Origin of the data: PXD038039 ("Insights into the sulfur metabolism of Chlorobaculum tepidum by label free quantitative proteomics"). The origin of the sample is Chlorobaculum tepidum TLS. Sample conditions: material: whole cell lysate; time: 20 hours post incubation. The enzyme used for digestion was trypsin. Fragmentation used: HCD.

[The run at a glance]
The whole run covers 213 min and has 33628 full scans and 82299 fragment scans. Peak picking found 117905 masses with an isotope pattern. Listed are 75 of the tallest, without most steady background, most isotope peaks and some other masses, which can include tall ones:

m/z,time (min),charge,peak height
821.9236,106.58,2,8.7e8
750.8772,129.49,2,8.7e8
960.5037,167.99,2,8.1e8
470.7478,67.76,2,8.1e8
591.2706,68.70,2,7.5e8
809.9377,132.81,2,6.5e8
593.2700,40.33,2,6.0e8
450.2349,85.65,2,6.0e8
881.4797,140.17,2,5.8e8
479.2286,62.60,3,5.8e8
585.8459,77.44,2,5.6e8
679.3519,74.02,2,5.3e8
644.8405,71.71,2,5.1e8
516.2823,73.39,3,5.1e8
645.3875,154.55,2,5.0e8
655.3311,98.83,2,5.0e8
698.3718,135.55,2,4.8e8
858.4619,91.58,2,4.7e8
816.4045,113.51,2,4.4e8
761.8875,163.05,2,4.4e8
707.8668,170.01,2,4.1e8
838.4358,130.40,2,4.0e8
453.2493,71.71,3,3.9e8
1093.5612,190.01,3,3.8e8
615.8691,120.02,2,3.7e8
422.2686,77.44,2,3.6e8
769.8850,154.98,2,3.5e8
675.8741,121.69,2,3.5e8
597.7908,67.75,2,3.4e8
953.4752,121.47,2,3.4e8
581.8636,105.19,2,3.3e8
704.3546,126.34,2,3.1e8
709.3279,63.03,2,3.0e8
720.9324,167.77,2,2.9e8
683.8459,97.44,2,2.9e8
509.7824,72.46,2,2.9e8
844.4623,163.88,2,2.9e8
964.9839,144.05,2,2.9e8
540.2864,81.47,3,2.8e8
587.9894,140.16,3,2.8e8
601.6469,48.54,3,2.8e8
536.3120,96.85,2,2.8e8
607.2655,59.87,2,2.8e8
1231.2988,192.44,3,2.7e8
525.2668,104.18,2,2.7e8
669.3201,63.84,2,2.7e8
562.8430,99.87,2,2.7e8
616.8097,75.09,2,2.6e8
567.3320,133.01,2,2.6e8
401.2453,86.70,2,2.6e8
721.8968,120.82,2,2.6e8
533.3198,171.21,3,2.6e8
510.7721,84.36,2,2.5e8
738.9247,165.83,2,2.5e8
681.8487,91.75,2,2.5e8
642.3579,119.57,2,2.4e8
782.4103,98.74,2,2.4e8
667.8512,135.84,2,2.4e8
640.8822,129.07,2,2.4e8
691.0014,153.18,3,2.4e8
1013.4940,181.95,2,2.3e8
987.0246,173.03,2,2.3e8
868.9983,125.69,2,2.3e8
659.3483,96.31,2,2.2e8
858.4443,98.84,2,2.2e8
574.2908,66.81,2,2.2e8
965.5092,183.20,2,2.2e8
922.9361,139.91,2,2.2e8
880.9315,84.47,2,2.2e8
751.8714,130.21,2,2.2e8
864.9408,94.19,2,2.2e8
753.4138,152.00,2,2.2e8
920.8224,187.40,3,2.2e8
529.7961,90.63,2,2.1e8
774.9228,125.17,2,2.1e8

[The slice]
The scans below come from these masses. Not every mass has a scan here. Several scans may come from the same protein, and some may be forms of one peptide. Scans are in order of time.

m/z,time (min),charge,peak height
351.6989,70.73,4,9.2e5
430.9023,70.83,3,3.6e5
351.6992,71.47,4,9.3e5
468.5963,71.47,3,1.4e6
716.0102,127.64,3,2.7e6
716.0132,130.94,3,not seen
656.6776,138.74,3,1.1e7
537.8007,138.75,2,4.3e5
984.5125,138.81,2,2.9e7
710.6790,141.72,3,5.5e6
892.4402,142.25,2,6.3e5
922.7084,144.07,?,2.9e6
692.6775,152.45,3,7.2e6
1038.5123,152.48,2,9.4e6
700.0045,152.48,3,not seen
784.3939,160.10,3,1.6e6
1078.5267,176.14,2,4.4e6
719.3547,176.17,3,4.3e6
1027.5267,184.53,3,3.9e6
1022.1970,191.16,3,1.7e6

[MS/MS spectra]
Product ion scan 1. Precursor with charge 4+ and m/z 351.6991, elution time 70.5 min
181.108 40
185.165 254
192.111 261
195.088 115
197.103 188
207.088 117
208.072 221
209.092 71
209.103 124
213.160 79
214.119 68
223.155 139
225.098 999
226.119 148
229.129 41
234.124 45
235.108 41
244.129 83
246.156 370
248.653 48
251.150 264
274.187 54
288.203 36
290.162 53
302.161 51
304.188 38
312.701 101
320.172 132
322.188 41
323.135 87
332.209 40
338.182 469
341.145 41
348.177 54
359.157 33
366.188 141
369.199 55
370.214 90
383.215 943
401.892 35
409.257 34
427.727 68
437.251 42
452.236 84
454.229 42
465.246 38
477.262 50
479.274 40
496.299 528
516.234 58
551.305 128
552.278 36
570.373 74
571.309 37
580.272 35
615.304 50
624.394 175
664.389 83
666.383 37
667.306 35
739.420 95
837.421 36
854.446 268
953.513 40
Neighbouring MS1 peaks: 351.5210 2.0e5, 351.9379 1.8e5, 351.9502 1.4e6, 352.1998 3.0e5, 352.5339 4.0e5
Assignment: LSHLVDDKIHAR, probability 99%
Peak identities: {"246.156": "y2", "383.215": "y3", "192.111": "y3^2", "496.299": "y4", "248.653": "y4^2", "624.394": "y5", "312.701": "y5^2", "739.420": "y6", "370.214": "y6^2", "854.446": "y7", "427.727": "y7^2", "953.513": "y8", "477.262": "y8^2", "401.892": "y10^3", "338.182": "b3", "229.129": "y2-NH3", "366.188": "y3-NH3", "479.274": "y4-NH3", "304.188": "y5-NH3^2", "837.421": "y7-NH3", "320.172": "b3-H2O", "571.309": "b10-NH3^2", "181.108": "HA-CO internal", "185.165": "LV-CO internal", "197.103": "SH-CO internal", "207.088": "SH-H2O internal", "209.103": "HA internal", "213.160": "LV internal", "223.155": "HL-CO internal", "225.098": "SH internal", "244.129": "DK internal", "251.150": "HL internal", "322.188": "IHA internal", "359.157": "DDK internal", "437.251": "SHLV internal", "465.246": "HLVD internal"}

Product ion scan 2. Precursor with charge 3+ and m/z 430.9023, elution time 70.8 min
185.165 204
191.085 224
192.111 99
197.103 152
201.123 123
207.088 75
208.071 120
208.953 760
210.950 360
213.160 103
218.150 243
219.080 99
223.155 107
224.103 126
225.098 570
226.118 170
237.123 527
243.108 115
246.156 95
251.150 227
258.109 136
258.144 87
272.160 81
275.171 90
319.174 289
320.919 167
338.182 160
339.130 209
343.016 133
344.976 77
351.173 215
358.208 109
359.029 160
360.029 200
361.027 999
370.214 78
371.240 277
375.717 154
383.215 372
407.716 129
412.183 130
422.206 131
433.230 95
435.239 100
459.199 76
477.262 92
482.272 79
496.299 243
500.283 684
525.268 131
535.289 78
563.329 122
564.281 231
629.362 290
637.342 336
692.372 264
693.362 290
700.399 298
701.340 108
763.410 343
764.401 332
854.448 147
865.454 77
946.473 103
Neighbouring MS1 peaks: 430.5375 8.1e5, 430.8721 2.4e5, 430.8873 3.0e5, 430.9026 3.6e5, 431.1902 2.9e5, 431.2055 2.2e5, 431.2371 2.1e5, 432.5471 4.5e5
Against scan 1, this peptide measures about 113.08 Da lighter. Recurring here: scan 1's y2, y3, y3^2, y4, y6^2, y7 and y8^2. Moved by the same mass: scan 1's b3 to 225.098 (b2 here).
Assignment: SHLVDDKIHAR, probability 99%
Peak identities: {"246.156": "y2", "383.215": "y3", "192.111": "y3^2", "496.299": "y4", "370.214": "y6^2", "854.448": "y7", "477.262": "y8^2", "225.098": "b2", "338.182": "b3", "207.088": "b2-H2O", "197.103": "a2"}

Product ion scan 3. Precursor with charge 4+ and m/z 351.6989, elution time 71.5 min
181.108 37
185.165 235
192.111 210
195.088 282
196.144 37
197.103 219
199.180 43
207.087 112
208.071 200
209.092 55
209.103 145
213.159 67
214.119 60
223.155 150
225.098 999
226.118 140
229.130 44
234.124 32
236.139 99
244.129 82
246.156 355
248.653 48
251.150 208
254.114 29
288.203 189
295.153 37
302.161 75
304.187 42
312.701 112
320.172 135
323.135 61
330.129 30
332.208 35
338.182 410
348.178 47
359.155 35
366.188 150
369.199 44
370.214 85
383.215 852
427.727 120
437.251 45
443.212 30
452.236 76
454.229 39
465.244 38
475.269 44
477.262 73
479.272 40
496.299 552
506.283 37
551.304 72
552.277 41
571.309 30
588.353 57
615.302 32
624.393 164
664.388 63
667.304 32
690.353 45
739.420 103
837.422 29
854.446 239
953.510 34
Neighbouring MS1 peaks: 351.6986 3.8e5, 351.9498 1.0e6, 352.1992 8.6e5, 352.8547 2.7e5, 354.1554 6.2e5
Same precursor as scan 1. The peaks in common include scan 1's y5, y5^2, y6, y6^2, y7, y7^2, y8 and y8^2.
Assignment: LSHLVDDKIHAR, probability 99%
Peak identities: {"246.156": "y2", "383.215": "y3", "192.111": "y3^2", "496.299": "y4", "248.653": "y4^2", "624.393": "y5", "312.701": "y5^2", "739.420": "y6", "370.214": "y6^2", "854.446": "y7", "427.727": "y7^2", "953.510": "y8", "477.262": "y8^2", "338.182": "b3", "229.130": "y2-NH3", "366.188": "y3-NH3", "479.272": "y4-NH3", "304.187": "y5-NH3^2", "837.422": "y7-NH3", "320.172": "b3-H2O", "571.309": "b10-NH3^2", "181.108": "HA-CO internal", "185.165": "LV-CO internal", "197.103": "SH-CO internal", "207.087": "SH-H2O internal", "209.103": "HA internal", "213.159": "LV internal", "223.155": "HL-CO internal", "225.098": "SH internal", "244.129": "DK internal", "251.150": "HL internal", "330.129": "VDD internal", "359.155": "DDK internal", "437.251": "SHLV internal", "443.212": "LVDD internal", "465.244": "HLVD internal"}

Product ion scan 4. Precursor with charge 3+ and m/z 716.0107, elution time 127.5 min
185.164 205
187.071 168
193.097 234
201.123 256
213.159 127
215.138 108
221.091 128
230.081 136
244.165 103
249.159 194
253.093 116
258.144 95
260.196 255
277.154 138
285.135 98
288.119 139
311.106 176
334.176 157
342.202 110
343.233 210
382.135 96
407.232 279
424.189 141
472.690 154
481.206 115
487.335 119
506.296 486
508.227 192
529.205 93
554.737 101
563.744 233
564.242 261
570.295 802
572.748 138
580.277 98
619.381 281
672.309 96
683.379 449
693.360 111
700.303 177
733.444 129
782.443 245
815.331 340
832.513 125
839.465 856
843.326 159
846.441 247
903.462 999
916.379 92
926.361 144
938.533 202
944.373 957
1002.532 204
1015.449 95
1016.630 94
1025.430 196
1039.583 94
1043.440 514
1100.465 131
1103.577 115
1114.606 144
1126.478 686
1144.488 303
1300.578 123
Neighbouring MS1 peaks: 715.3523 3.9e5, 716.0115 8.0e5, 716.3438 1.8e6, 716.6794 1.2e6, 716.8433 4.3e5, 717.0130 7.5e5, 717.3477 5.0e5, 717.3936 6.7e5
Assignment: TGEQFHDEVTVGYIYM[Oxidation]LK, probability 99%
Peak identities: {"260.196": "y2", "407.232": "y3", "570.295": "y4", "683.379": "y5", "846.441": "y6", "903.462": "y7", "1002.532": "y8", "1103.577": "y9", "288.119": "b3", "700.303": "b6", "815.331": "b7", "944.373": "b8", "472.690": "b8^2", "1043.440": "b9", "1144.488": "b10", "572.748": "b10^2", "1300.578": "b12", "343.233": "y3-CH4SO", "506.296": "y4-CH4SO", "619.381": "y5-CH4SO", "782.443": "y6-CH4SO", "839.465": "y7-CH4SO", "938.533": "y8-CH4SO", "1039.583": "y9-CH4SO", "926.361": "b8-H2O", "1025.430": "b9-H2O", "1126.478": "b10-H2O", "563.744": "b10-H2O^2", "672.309": "a6", "916.379": "a8", "1015.449": "a9", "187.071": "GE internal", "193.097": "GY-CO internal", "201.123": "VT internal", "221.091": "GY internal", "249.159": "YI-CO internal", "253.093": "HD internal", "258.144": "TVG internal", "277.154": "YI internal", "285.135": "FH internal", "311.106": "YM[Oxidation] internal", "334.176": "GYI internal", "382.135": "HDE internal", "424.189": "IYM[Oxidation] internal", "481.206": "HDEV internal", "529.205": "FHDE internal", "564.242": "b10-H2O^2+i"}

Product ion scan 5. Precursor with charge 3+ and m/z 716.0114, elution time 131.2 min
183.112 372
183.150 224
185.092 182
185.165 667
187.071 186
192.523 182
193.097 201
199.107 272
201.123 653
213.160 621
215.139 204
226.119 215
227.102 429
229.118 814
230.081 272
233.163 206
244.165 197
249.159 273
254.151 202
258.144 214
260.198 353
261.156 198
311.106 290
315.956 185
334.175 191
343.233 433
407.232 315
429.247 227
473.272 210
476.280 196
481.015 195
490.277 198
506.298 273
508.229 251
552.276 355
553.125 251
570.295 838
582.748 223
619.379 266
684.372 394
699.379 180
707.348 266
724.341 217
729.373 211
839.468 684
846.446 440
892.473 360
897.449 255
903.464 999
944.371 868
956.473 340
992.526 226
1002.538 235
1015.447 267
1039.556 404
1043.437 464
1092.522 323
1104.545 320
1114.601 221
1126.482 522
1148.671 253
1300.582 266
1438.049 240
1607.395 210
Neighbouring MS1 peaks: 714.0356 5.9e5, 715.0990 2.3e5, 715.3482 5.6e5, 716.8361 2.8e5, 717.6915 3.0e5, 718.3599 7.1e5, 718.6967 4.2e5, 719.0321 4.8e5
Same precursor as scan 4, but 4 min later. Recurring here: scan 4's b9, b12, y2, y3, y4, y6, y7 and y8.
Assignment: TGEQFHDEVTVGYIYM[Oxidation]LK, probability 90%
Peak identities: {"260.198": "y2", "407.232": "y3", "570.295": "y4", "846.446": "y6", "903.464": "y7", "1002.538": "y8", "944.371": "b8", "1043.437": "b9", "1300.582": "b12", "343.233": "y3-CH4SO", "506.298": "y4-CH4SO", "619.379": "y5-CH4SO", "839.468": "y7-CH4SO", "1126.482": "b10-H2O", "1015.447": "a9", "258.144": "TVG internal", "334.175": "GYI internal"}

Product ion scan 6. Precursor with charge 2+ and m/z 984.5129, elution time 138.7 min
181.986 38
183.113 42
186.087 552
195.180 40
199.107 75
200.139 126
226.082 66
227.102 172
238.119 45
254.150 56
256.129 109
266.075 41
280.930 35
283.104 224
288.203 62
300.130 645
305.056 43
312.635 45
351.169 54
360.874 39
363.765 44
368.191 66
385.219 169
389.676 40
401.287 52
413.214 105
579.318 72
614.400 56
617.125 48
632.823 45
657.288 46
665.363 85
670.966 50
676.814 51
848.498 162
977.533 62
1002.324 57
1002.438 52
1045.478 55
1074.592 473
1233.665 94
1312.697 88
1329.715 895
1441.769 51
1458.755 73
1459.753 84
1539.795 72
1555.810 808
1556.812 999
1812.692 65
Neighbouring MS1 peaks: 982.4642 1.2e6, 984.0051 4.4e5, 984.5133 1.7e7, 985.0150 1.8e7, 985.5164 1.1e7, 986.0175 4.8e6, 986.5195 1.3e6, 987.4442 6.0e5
Assignment: GQNLPEPGTPESFNVLIR, probability 99%
Peak identities: {"288.203": "y2", "401.287": "y3", "614.400": "y5", "848.498": "y7", "977.533": "y8", "1074.592": "y9", "1329.715": "y12", "665.363": "y12^2", "1458.755": "y13", "1555.810": "y14", "186.087": "b2", "300.130": "b3", "413.214": "b4", "579.318": "y10-H2O^2", "1312.697": "y12-NH3", "283.104": "b3-NH3", "385.219": "a4", "199.107": "TP internal", "227.102": "PE internal", "238.119": "PGT-H2O internal", "256.129": "PGT internal", "1459.753": "y13+i", "1556.812": "y14+i"}

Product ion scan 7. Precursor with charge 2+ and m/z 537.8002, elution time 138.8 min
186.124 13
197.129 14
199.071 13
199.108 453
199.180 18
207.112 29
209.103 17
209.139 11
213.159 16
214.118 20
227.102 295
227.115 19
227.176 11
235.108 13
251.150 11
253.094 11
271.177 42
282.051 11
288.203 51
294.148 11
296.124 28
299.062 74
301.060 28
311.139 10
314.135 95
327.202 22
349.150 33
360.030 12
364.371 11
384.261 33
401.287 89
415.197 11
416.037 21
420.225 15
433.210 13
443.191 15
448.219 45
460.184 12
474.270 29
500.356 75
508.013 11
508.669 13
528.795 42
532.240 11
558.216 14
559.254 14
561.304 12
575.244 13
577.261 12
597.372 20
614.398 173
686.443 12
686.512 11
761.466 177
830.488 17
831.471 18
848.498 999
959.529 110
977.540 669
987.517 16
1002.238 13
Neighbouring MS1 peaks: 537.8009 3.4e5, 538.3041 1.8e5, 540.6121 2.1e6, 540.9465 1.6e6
Relative to scan 6, this peptide measures about 893.43 Da lighter. Recurring here: scan 6's y2, y3, y5, y7 and y8.
Assignment: PESFNVLIR, probability 99%
Peak identities: {"288.203": "y2", "401.287": "y3", "500.356": "y4", "614.398": "y5", "761.466": "y6", "848.498": "y7", "977.540": "y8", "227.102": "b2", "314.135": "b3", "575.244": "b5", "271.177": "y2-NH3", "384.261": "y3-NH3", "597.372": "y5-NH3", "830.488": "y7-H2O", "831.471": "y7-NH3", "959.529": "y8-H2O", "296.124": "b3-H2O", "443.191": "b4-H2O", "558.216": "b5-NH3", "199.108": "a2", "528.795": "parent-H2O^2", "186.124": "NV-CO internal", "199.180": "LI-CO internal", "207.112": "SF-CO internal", "213.159": "VL internal", "214.118": "NV internal", "227.176": "LI internal", "235.108": "SF internal", "327.202": "NVL internal", "349.150": "SFN internal", "448.219": "SFNV internal", "474.270": "FNVL internal"}

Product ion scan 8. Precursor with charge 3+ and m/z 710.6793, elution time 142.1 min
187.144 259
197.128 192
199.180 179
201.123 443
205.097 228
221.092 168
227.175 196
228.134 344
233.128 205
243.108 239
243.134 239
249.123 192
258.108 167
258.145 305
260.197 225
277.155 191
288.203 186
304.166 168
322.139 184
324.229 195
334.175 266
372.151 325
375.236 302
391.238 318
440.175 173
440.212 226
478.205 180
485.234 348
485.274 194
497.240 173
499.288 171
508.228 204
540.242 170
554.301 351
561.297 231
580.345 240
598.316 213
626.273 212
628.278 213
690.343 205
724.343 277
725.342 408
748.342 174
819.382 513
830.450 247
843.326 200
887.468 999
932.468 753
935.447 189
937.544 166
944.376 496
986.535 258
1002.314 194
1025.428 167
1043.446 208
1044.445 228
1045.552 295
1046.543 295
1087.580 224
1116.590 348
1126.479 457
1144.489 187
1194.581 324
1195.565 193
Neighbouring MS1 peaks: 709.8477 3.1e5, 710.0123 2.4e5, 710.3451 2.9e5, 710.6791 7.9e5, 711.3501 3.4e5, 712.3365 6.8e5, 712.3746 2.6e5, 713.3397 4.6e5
Against scan 4, this peptide measures about 15.99 Da lighter. The peaks in common include that scan's b8, b9, b10 and y2. Moved by the same mass: that scan's y3 to 391.238, y4 to 554.301, y6 to 830.450, y7 to 887.468, y8 to 986.535.
Assignment: TGEQFHDEVTVGYIYMLK, probability 90%
Peak identities: {"260.197": "y2", "391.238": "y3", "554.301": "y4", "830.450": "y6", "887.468": "y7", "986.535": "y8", "1087.580": "y9", "944.376": "b8", "1043.446": "b9", "1144.489": "b10", "1025.428": "b9-H2O", "1126.479": "b10-H2O", "258.145": "TVG internal", "334.175": "GYI internal", "497.240": "GYIY internal", "1044.445": "b9+i"}

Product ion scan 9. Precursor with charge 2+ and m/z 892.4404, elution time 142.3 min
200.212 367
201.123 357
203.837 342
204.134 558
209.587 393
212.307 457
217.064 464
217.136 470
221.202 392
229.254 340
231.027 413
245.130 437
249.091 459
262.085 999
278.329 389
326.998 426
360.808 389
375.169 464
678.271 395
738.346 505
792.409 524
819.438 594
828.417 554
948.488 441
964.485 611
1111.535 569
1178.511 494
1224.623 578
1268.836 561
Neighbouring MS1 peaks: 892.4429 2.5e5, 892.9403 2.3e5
Assignment: M[Oxidation]NIGQLYETSLGWAGK, probability 90%
Peak identities: {"204.134": "y2", "819.438": "y8", "1111.535": "y10", "1224.623": "y11", "262.085": "b2", "375.169": "b3"}

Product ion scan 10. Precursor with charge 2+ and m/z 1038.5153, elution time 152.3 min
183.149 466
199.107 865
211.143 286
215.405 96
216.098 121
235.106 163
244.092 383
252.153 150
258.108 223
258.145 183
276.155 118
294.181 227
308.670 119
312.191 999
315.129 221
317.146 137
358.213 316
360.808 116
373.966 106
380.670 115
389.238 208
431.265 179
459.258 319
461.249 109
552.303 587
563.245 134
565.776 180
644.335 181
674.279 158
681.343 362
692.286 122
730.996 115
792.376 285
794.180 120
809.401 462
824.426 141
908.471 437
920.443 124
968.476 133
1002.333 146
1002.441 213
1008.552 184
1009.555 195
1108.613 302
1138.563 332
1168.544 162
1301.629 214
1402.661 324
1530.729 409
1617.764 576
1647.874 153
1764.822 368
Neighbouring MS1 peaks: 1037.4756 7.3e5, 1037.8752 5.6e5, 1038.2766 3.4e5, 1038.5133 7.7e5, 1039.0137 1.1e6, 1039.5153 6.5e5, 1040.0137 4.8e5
Assignment: TPIFSGATYTEVQEYLEK, probability 99%
Peak identities: {"276.155": "y2", "389.238": "y3", "552.303": "y4", "681.343": "y5", "809.401": "y6", "908.471": "y7", "1138.563": "y9", "1301.629": "y10", "1402.661": "y11", "1530.729": "y13", "1617.764": "y14", "1764.822": "y15", "199.107": "b2", "312.191": "b3", "459.258": "b4", "1168.544": "b11", "258.145": "y2-H2O", "792.376": "y6-NH3", "294.181": "b3-H2O", "920.443": "b9-H2O", "431.265": "a4", "183.149": "PI-CO internal", "211.143": "PI internal", "216.098": "SGA internal", "235.106": "FS internal", "258.108": "QE internal", "317.146": "SGAT internal", "358.213": "PIF internal"}

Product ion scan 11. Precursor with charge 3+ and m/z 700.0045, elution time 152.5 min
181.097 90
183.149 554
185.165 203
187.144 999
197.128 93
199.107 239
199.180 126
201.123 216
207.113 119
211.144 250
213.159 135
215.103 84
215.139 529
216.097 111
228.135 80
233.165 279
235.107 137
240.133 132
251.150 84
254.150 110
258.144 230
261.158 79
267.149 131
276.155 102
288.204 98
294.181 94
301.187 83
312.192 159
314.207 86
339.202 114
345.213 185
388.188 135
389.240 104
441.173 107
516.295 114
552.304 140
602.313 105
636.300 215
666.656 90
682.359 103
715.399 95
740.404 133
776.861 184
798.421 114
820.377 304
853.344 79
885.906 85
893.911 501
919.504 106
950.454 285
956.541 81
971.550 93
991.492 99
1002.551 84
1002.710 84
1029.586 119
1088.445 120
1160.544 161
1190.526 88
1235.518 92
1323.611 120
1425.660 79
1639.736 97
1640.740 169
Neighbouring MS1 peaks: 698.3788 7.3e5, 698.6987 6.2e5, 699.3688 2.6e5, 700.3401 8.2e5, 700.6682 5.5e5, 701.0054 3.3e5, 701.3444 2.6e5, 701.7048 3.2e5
Against scan 10, this peptide measures about 21.98 Da heavier. The peaks in common include that scan's b2, b3, y2, y3 and y4. Moved by the same mass: scan 10's b11 to 1190.526, y9 to 1160.544, y10 to 1323.611, y14 to 1639.736.
Assignment: TPIFSGATYTEVQEYLEK with a sodium ion in place of a proton (+21.982 Da); the site is not settled, probability 90%
Peak identities: {"276.155": "y2", "389.240": "y3", "552.304": "y4", "1160.544": "y9", "1323.611": "y10", "776.861": "y13^2", "1639.736": "y14", "820.377": "y14^2", "893.911": "y15^2", "950.454": "y16^2", "199.107": "b2", "312.192": "b3", "1190.526": "b11", "258.144": "y2-H2O", "181.097": "b2-H2O", "294.181": "b3-H2O", "216.097": "SGA internal", "1640.740": "y14+i"}

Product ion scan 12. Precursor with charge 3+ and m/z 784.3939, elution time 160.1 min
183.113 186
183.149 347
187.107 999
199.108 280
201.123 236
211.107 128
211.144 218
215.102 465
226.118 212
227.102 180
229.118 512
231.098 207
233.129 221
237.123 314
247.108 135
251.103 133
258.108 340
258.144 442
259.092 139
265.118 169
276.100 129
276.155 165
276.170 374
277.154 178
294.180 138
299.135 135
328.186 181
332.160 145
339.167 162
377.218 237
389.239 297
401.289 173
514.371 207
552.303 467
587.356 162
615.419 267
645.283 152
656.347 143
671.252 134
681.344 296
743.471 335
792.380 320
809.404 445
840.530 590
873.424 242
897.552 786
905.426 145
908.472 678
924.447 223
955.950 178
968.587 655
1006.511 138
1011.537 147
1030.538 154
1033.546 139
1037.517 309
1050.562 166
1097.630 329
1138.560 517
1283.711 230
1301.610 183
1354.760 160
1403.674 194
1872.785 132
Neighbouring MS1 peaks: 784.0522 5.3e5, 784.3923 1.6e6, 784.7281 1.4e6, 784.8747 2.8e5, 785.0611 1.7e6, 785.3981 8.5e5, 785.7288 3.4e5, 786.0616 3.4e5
Relative to scan 10, the neutral mass is about 275.14 Da heavier. Recurring here: scan 10's y2, y3, y4, y5, y6, y7 and y9.
Assignment: FKTPIFSGATYTEVQEYLEK, probability 90%
Peak identities: {"276.155": "y2", "389.239": "y3", "552.303": "y4", "681.344": "y5", "809.404": "y6", "908.472": "y7", "1037.517": "y8", "1138.560": "y9", "276.170": "b2", "377.218": "b3", "587.356": "b5", "294.180": "b5^2", "1050.562": "b10", "258.144": "y2-H2O", "792.380": "y6-NH3"}

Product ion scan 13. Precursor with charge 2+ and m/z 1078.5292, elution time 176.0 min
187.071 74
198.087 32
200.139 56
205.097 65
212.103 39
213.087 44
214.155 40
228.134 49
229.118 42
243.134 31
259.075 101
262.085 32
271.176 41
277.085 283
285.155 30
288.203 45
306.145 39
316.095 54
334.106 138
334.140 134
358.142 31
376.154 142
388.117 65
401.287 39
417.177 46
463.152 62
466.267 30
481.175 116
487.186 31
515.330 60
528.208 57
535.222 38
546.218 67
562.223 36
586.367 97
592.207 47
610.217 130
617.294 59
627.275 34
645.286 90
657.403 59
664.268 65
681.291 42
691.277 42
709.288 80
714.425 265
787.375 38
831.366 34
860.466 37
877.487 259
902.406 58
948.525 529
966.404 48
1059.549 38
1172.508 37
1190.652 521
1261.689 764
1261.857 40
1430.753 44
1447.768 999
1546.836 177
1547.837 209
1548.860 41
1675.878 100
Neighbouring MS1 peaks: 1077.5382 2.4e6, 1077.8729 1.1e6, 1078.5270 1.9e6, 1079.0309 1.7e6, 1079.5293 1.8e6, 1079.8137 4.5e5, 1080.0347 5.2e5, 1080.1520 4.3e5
Assignment: FGEM[Oxidation]EVWALEAYGAANILR, probability 99%
Peak identities: {"288.203": "y2", "401.287": "y3", "515.330": "y4", "586.367": "y5", "657.403": "y6", "714.425": "y7", "877.487": "y8", "948.525": "y9", "1190.652": "y11", "1261.689": "y12", "1447.768": "y13", "1546.836": "y14", "1675.878": "y15", "205.097": "b2", "334.140": "b3", "481.175": "b4", "610.217": "b5", "709.288": "b6", "966.404": "b8", "271.176": "y2-NH3", "860.466": "y8-NH3", "1059.549": "y10-H2O", "1430.753": "y13-NH3", "417.177": "b4-CH4SO", "546.218": "b5-CH4SO", "592.207": "b5-H2O", "645.286": "b6-CH4SO", "691.277": "b6-H2O", "831.366": "b7-CH4SO", "902.406": "b8-CH4SO", "306.145": "a3", "681.291": "a6", "187.071": "GE internal", "200.139": "NI-CO internal", "228.134": "NI internal", "229.118": "EV internal", "243.134": "LE internal", "259.075": "EM[Oxidation]-H2O internal", "277.085": "EM[Oxidation] internal", "316.095": "GEM[Oxidation]-H2O internal", "334.106": "GEM[Oxidation] internal", "358.142": "M[Oxidation]EV-H2O internal", "376.154": "M[Oxidation]EV internal", "463.152": "GEM[Oxidation]E internal", "1547.837": "y14+i"}

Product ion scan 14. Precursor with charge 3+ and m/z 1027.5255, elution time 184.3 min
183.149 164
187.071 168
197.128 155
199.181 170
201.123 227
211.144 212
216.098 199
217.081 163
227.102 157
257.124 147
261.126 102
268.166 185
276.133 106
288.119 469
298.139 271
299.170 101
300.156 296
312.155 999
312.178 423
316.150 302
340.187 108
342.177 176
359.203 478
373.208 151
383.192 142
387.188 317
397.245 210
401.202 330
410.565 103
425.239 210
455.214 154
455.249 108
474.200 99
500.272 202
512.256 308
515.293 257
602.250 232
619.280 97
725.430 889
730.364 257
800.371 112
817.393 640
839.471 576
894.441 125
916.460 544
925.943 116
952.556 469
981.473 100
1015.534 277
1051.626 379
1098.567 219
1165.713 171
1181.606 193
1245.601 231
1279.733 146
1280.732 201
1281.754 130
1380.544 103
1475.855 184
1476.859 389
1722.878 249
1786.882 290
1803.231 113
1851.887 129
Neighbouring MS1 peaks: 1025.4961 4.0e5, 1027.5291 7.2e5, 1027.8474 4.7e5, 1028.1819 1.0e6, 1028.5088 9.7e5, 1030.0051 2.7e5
Assignment: ILPIEDM[Oxidation]PFMEDGTPVDIVLNPLGVPSR, probability 50%; or ILPIEDMPFM[Oxidation]EDGTPVDIVLNPLGVPSR, probability 40%
The peaks do not settle the modification site.
Peak identities for the first candidate: {"359.203": "y3", "515.293": "y5", "725.430": "y7", "839.471": "y8", "952.556": "y9", "1051.626": "y10", "1279.733": "y12", "1475.855": "y14", "342.177": "y3-NH3", "199.181": "a2", "268.166": "PLG internal", "312.155": "PVD internal", "340.187": "PIE internal", "425.239": "PVDI internal", "455.214": "PIED internal", "602.250": "PIEDM[Oxidation] internal", "1280.732": "y12+i"}
Probably co-isolated: VTDALITNFQQPETTLM[Oxidation]M[Oxidation]VVSAFAEHR [z=3] - b2 201.123, y2 312.178, b3 316.150, b4 387.188, b5 500.272, y4 512.256, y6 730.364, y7 817.393, y8 916.460, y9 1015.534

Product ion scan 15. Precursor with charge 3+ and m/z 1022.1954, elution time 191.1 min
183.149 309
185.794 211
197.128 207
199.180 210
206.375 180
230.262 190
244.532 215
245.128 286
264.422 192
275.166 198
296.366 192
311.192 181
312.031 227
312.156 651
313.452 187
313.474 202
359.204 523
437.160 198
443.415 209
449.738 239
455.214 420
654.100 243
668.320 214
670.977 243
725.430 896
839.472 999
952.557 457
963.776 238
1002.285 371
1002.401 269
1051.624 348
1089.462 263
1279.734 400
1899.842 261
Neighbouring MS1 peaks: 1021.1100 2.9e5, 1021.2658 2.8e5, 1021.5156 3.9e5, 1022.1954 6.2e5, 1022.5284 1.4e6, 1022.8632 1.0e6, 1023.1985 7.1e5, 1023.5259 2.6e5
Assignment: ILPIEDMPFMEDGTPVDIVLNPLGVPSR, probability 60%
Peak identities: {"359.204": "y3", "725.430": "y7", "839.472": "y8", "952.557": "y9", "1051.624": "y10", "1279.734": "y12", "199.180": "a2", "312.156": "PVD internal", "455.214": "PIED internal"}

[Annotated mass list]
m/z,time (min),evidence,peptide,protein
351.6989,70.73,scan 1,LSHLVDDKIHAR,rpoB
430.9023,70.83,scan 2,SHLVDDKIHAR,rpoB
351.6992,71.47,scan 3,LSHLVDDKIHAR,rpoB
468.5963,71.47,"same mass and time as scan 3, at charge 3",LSHLVDDKIHAR,rpoB
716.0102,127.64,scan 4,TGEQFHDEVTVGYIYM[Oxidation]LK,rpoB
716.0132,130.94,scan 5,TGEQFHDEVTVGYIYM[Oxidation]LK,rpoB
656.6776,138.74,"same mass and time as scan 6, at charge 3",GQNLPEPGTPESFNVLIR,rpoB
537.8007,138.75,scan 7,PESFNVLIR,rpoB
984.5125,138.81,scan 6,GQNLPEPGTPESFNVLIR,rpoB
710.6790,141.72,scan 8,TGEQFHDEVTVGYIYMLK,rpoB
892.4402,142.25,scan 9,M[Oxidation]NIGQLYETSLGWAGK,rpoB
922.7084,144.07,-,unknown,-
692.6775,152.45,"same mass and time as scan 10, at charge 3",TPIFSGATYTEVQEYLEK,rpoB
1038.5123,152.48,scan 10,TPIFSGATYTEVQEYLEK,rpoB
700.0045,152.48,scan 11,TPIFSGATYTEVQEYLEK with a sodium ion in place of a proton (+21.982 Da); the site is not settled,rpoB
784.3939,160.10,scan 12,FKTPIFSGATYTEVQEYLEK,rpoB
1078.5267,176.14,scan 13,FGEM[Oxidation]EVWALEAYGAANILR,rpoB
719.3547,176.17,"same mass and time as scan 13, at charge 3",FGEM[Oxidation]EVWALEAYGAANILR,rpoB
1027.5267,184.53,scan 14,ILPIEDM[Oxidation]PFMEDGTPVDIVLNPLGVPSR (site uncertain),rpoB
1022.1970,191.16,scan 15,ILPIEDMPFMEDGTPVDIVLNPLGVPSR (uncertain),"rpoB, if the peptide is right"

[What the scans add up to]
- Scans 1, 2, 3, 4, 5, 6, 7, 8, 9, 10, 11, 12, 13 and 14: 10 peptides of DNA-directed RNA polymerase subunit beta (rpoB, Q8KG15). These scans cover residues 1092-1135, 1141-1160, 1176-1205, 1229-1247 and 1270-1287 of its 1303 residues. Scan 15 may belong here too.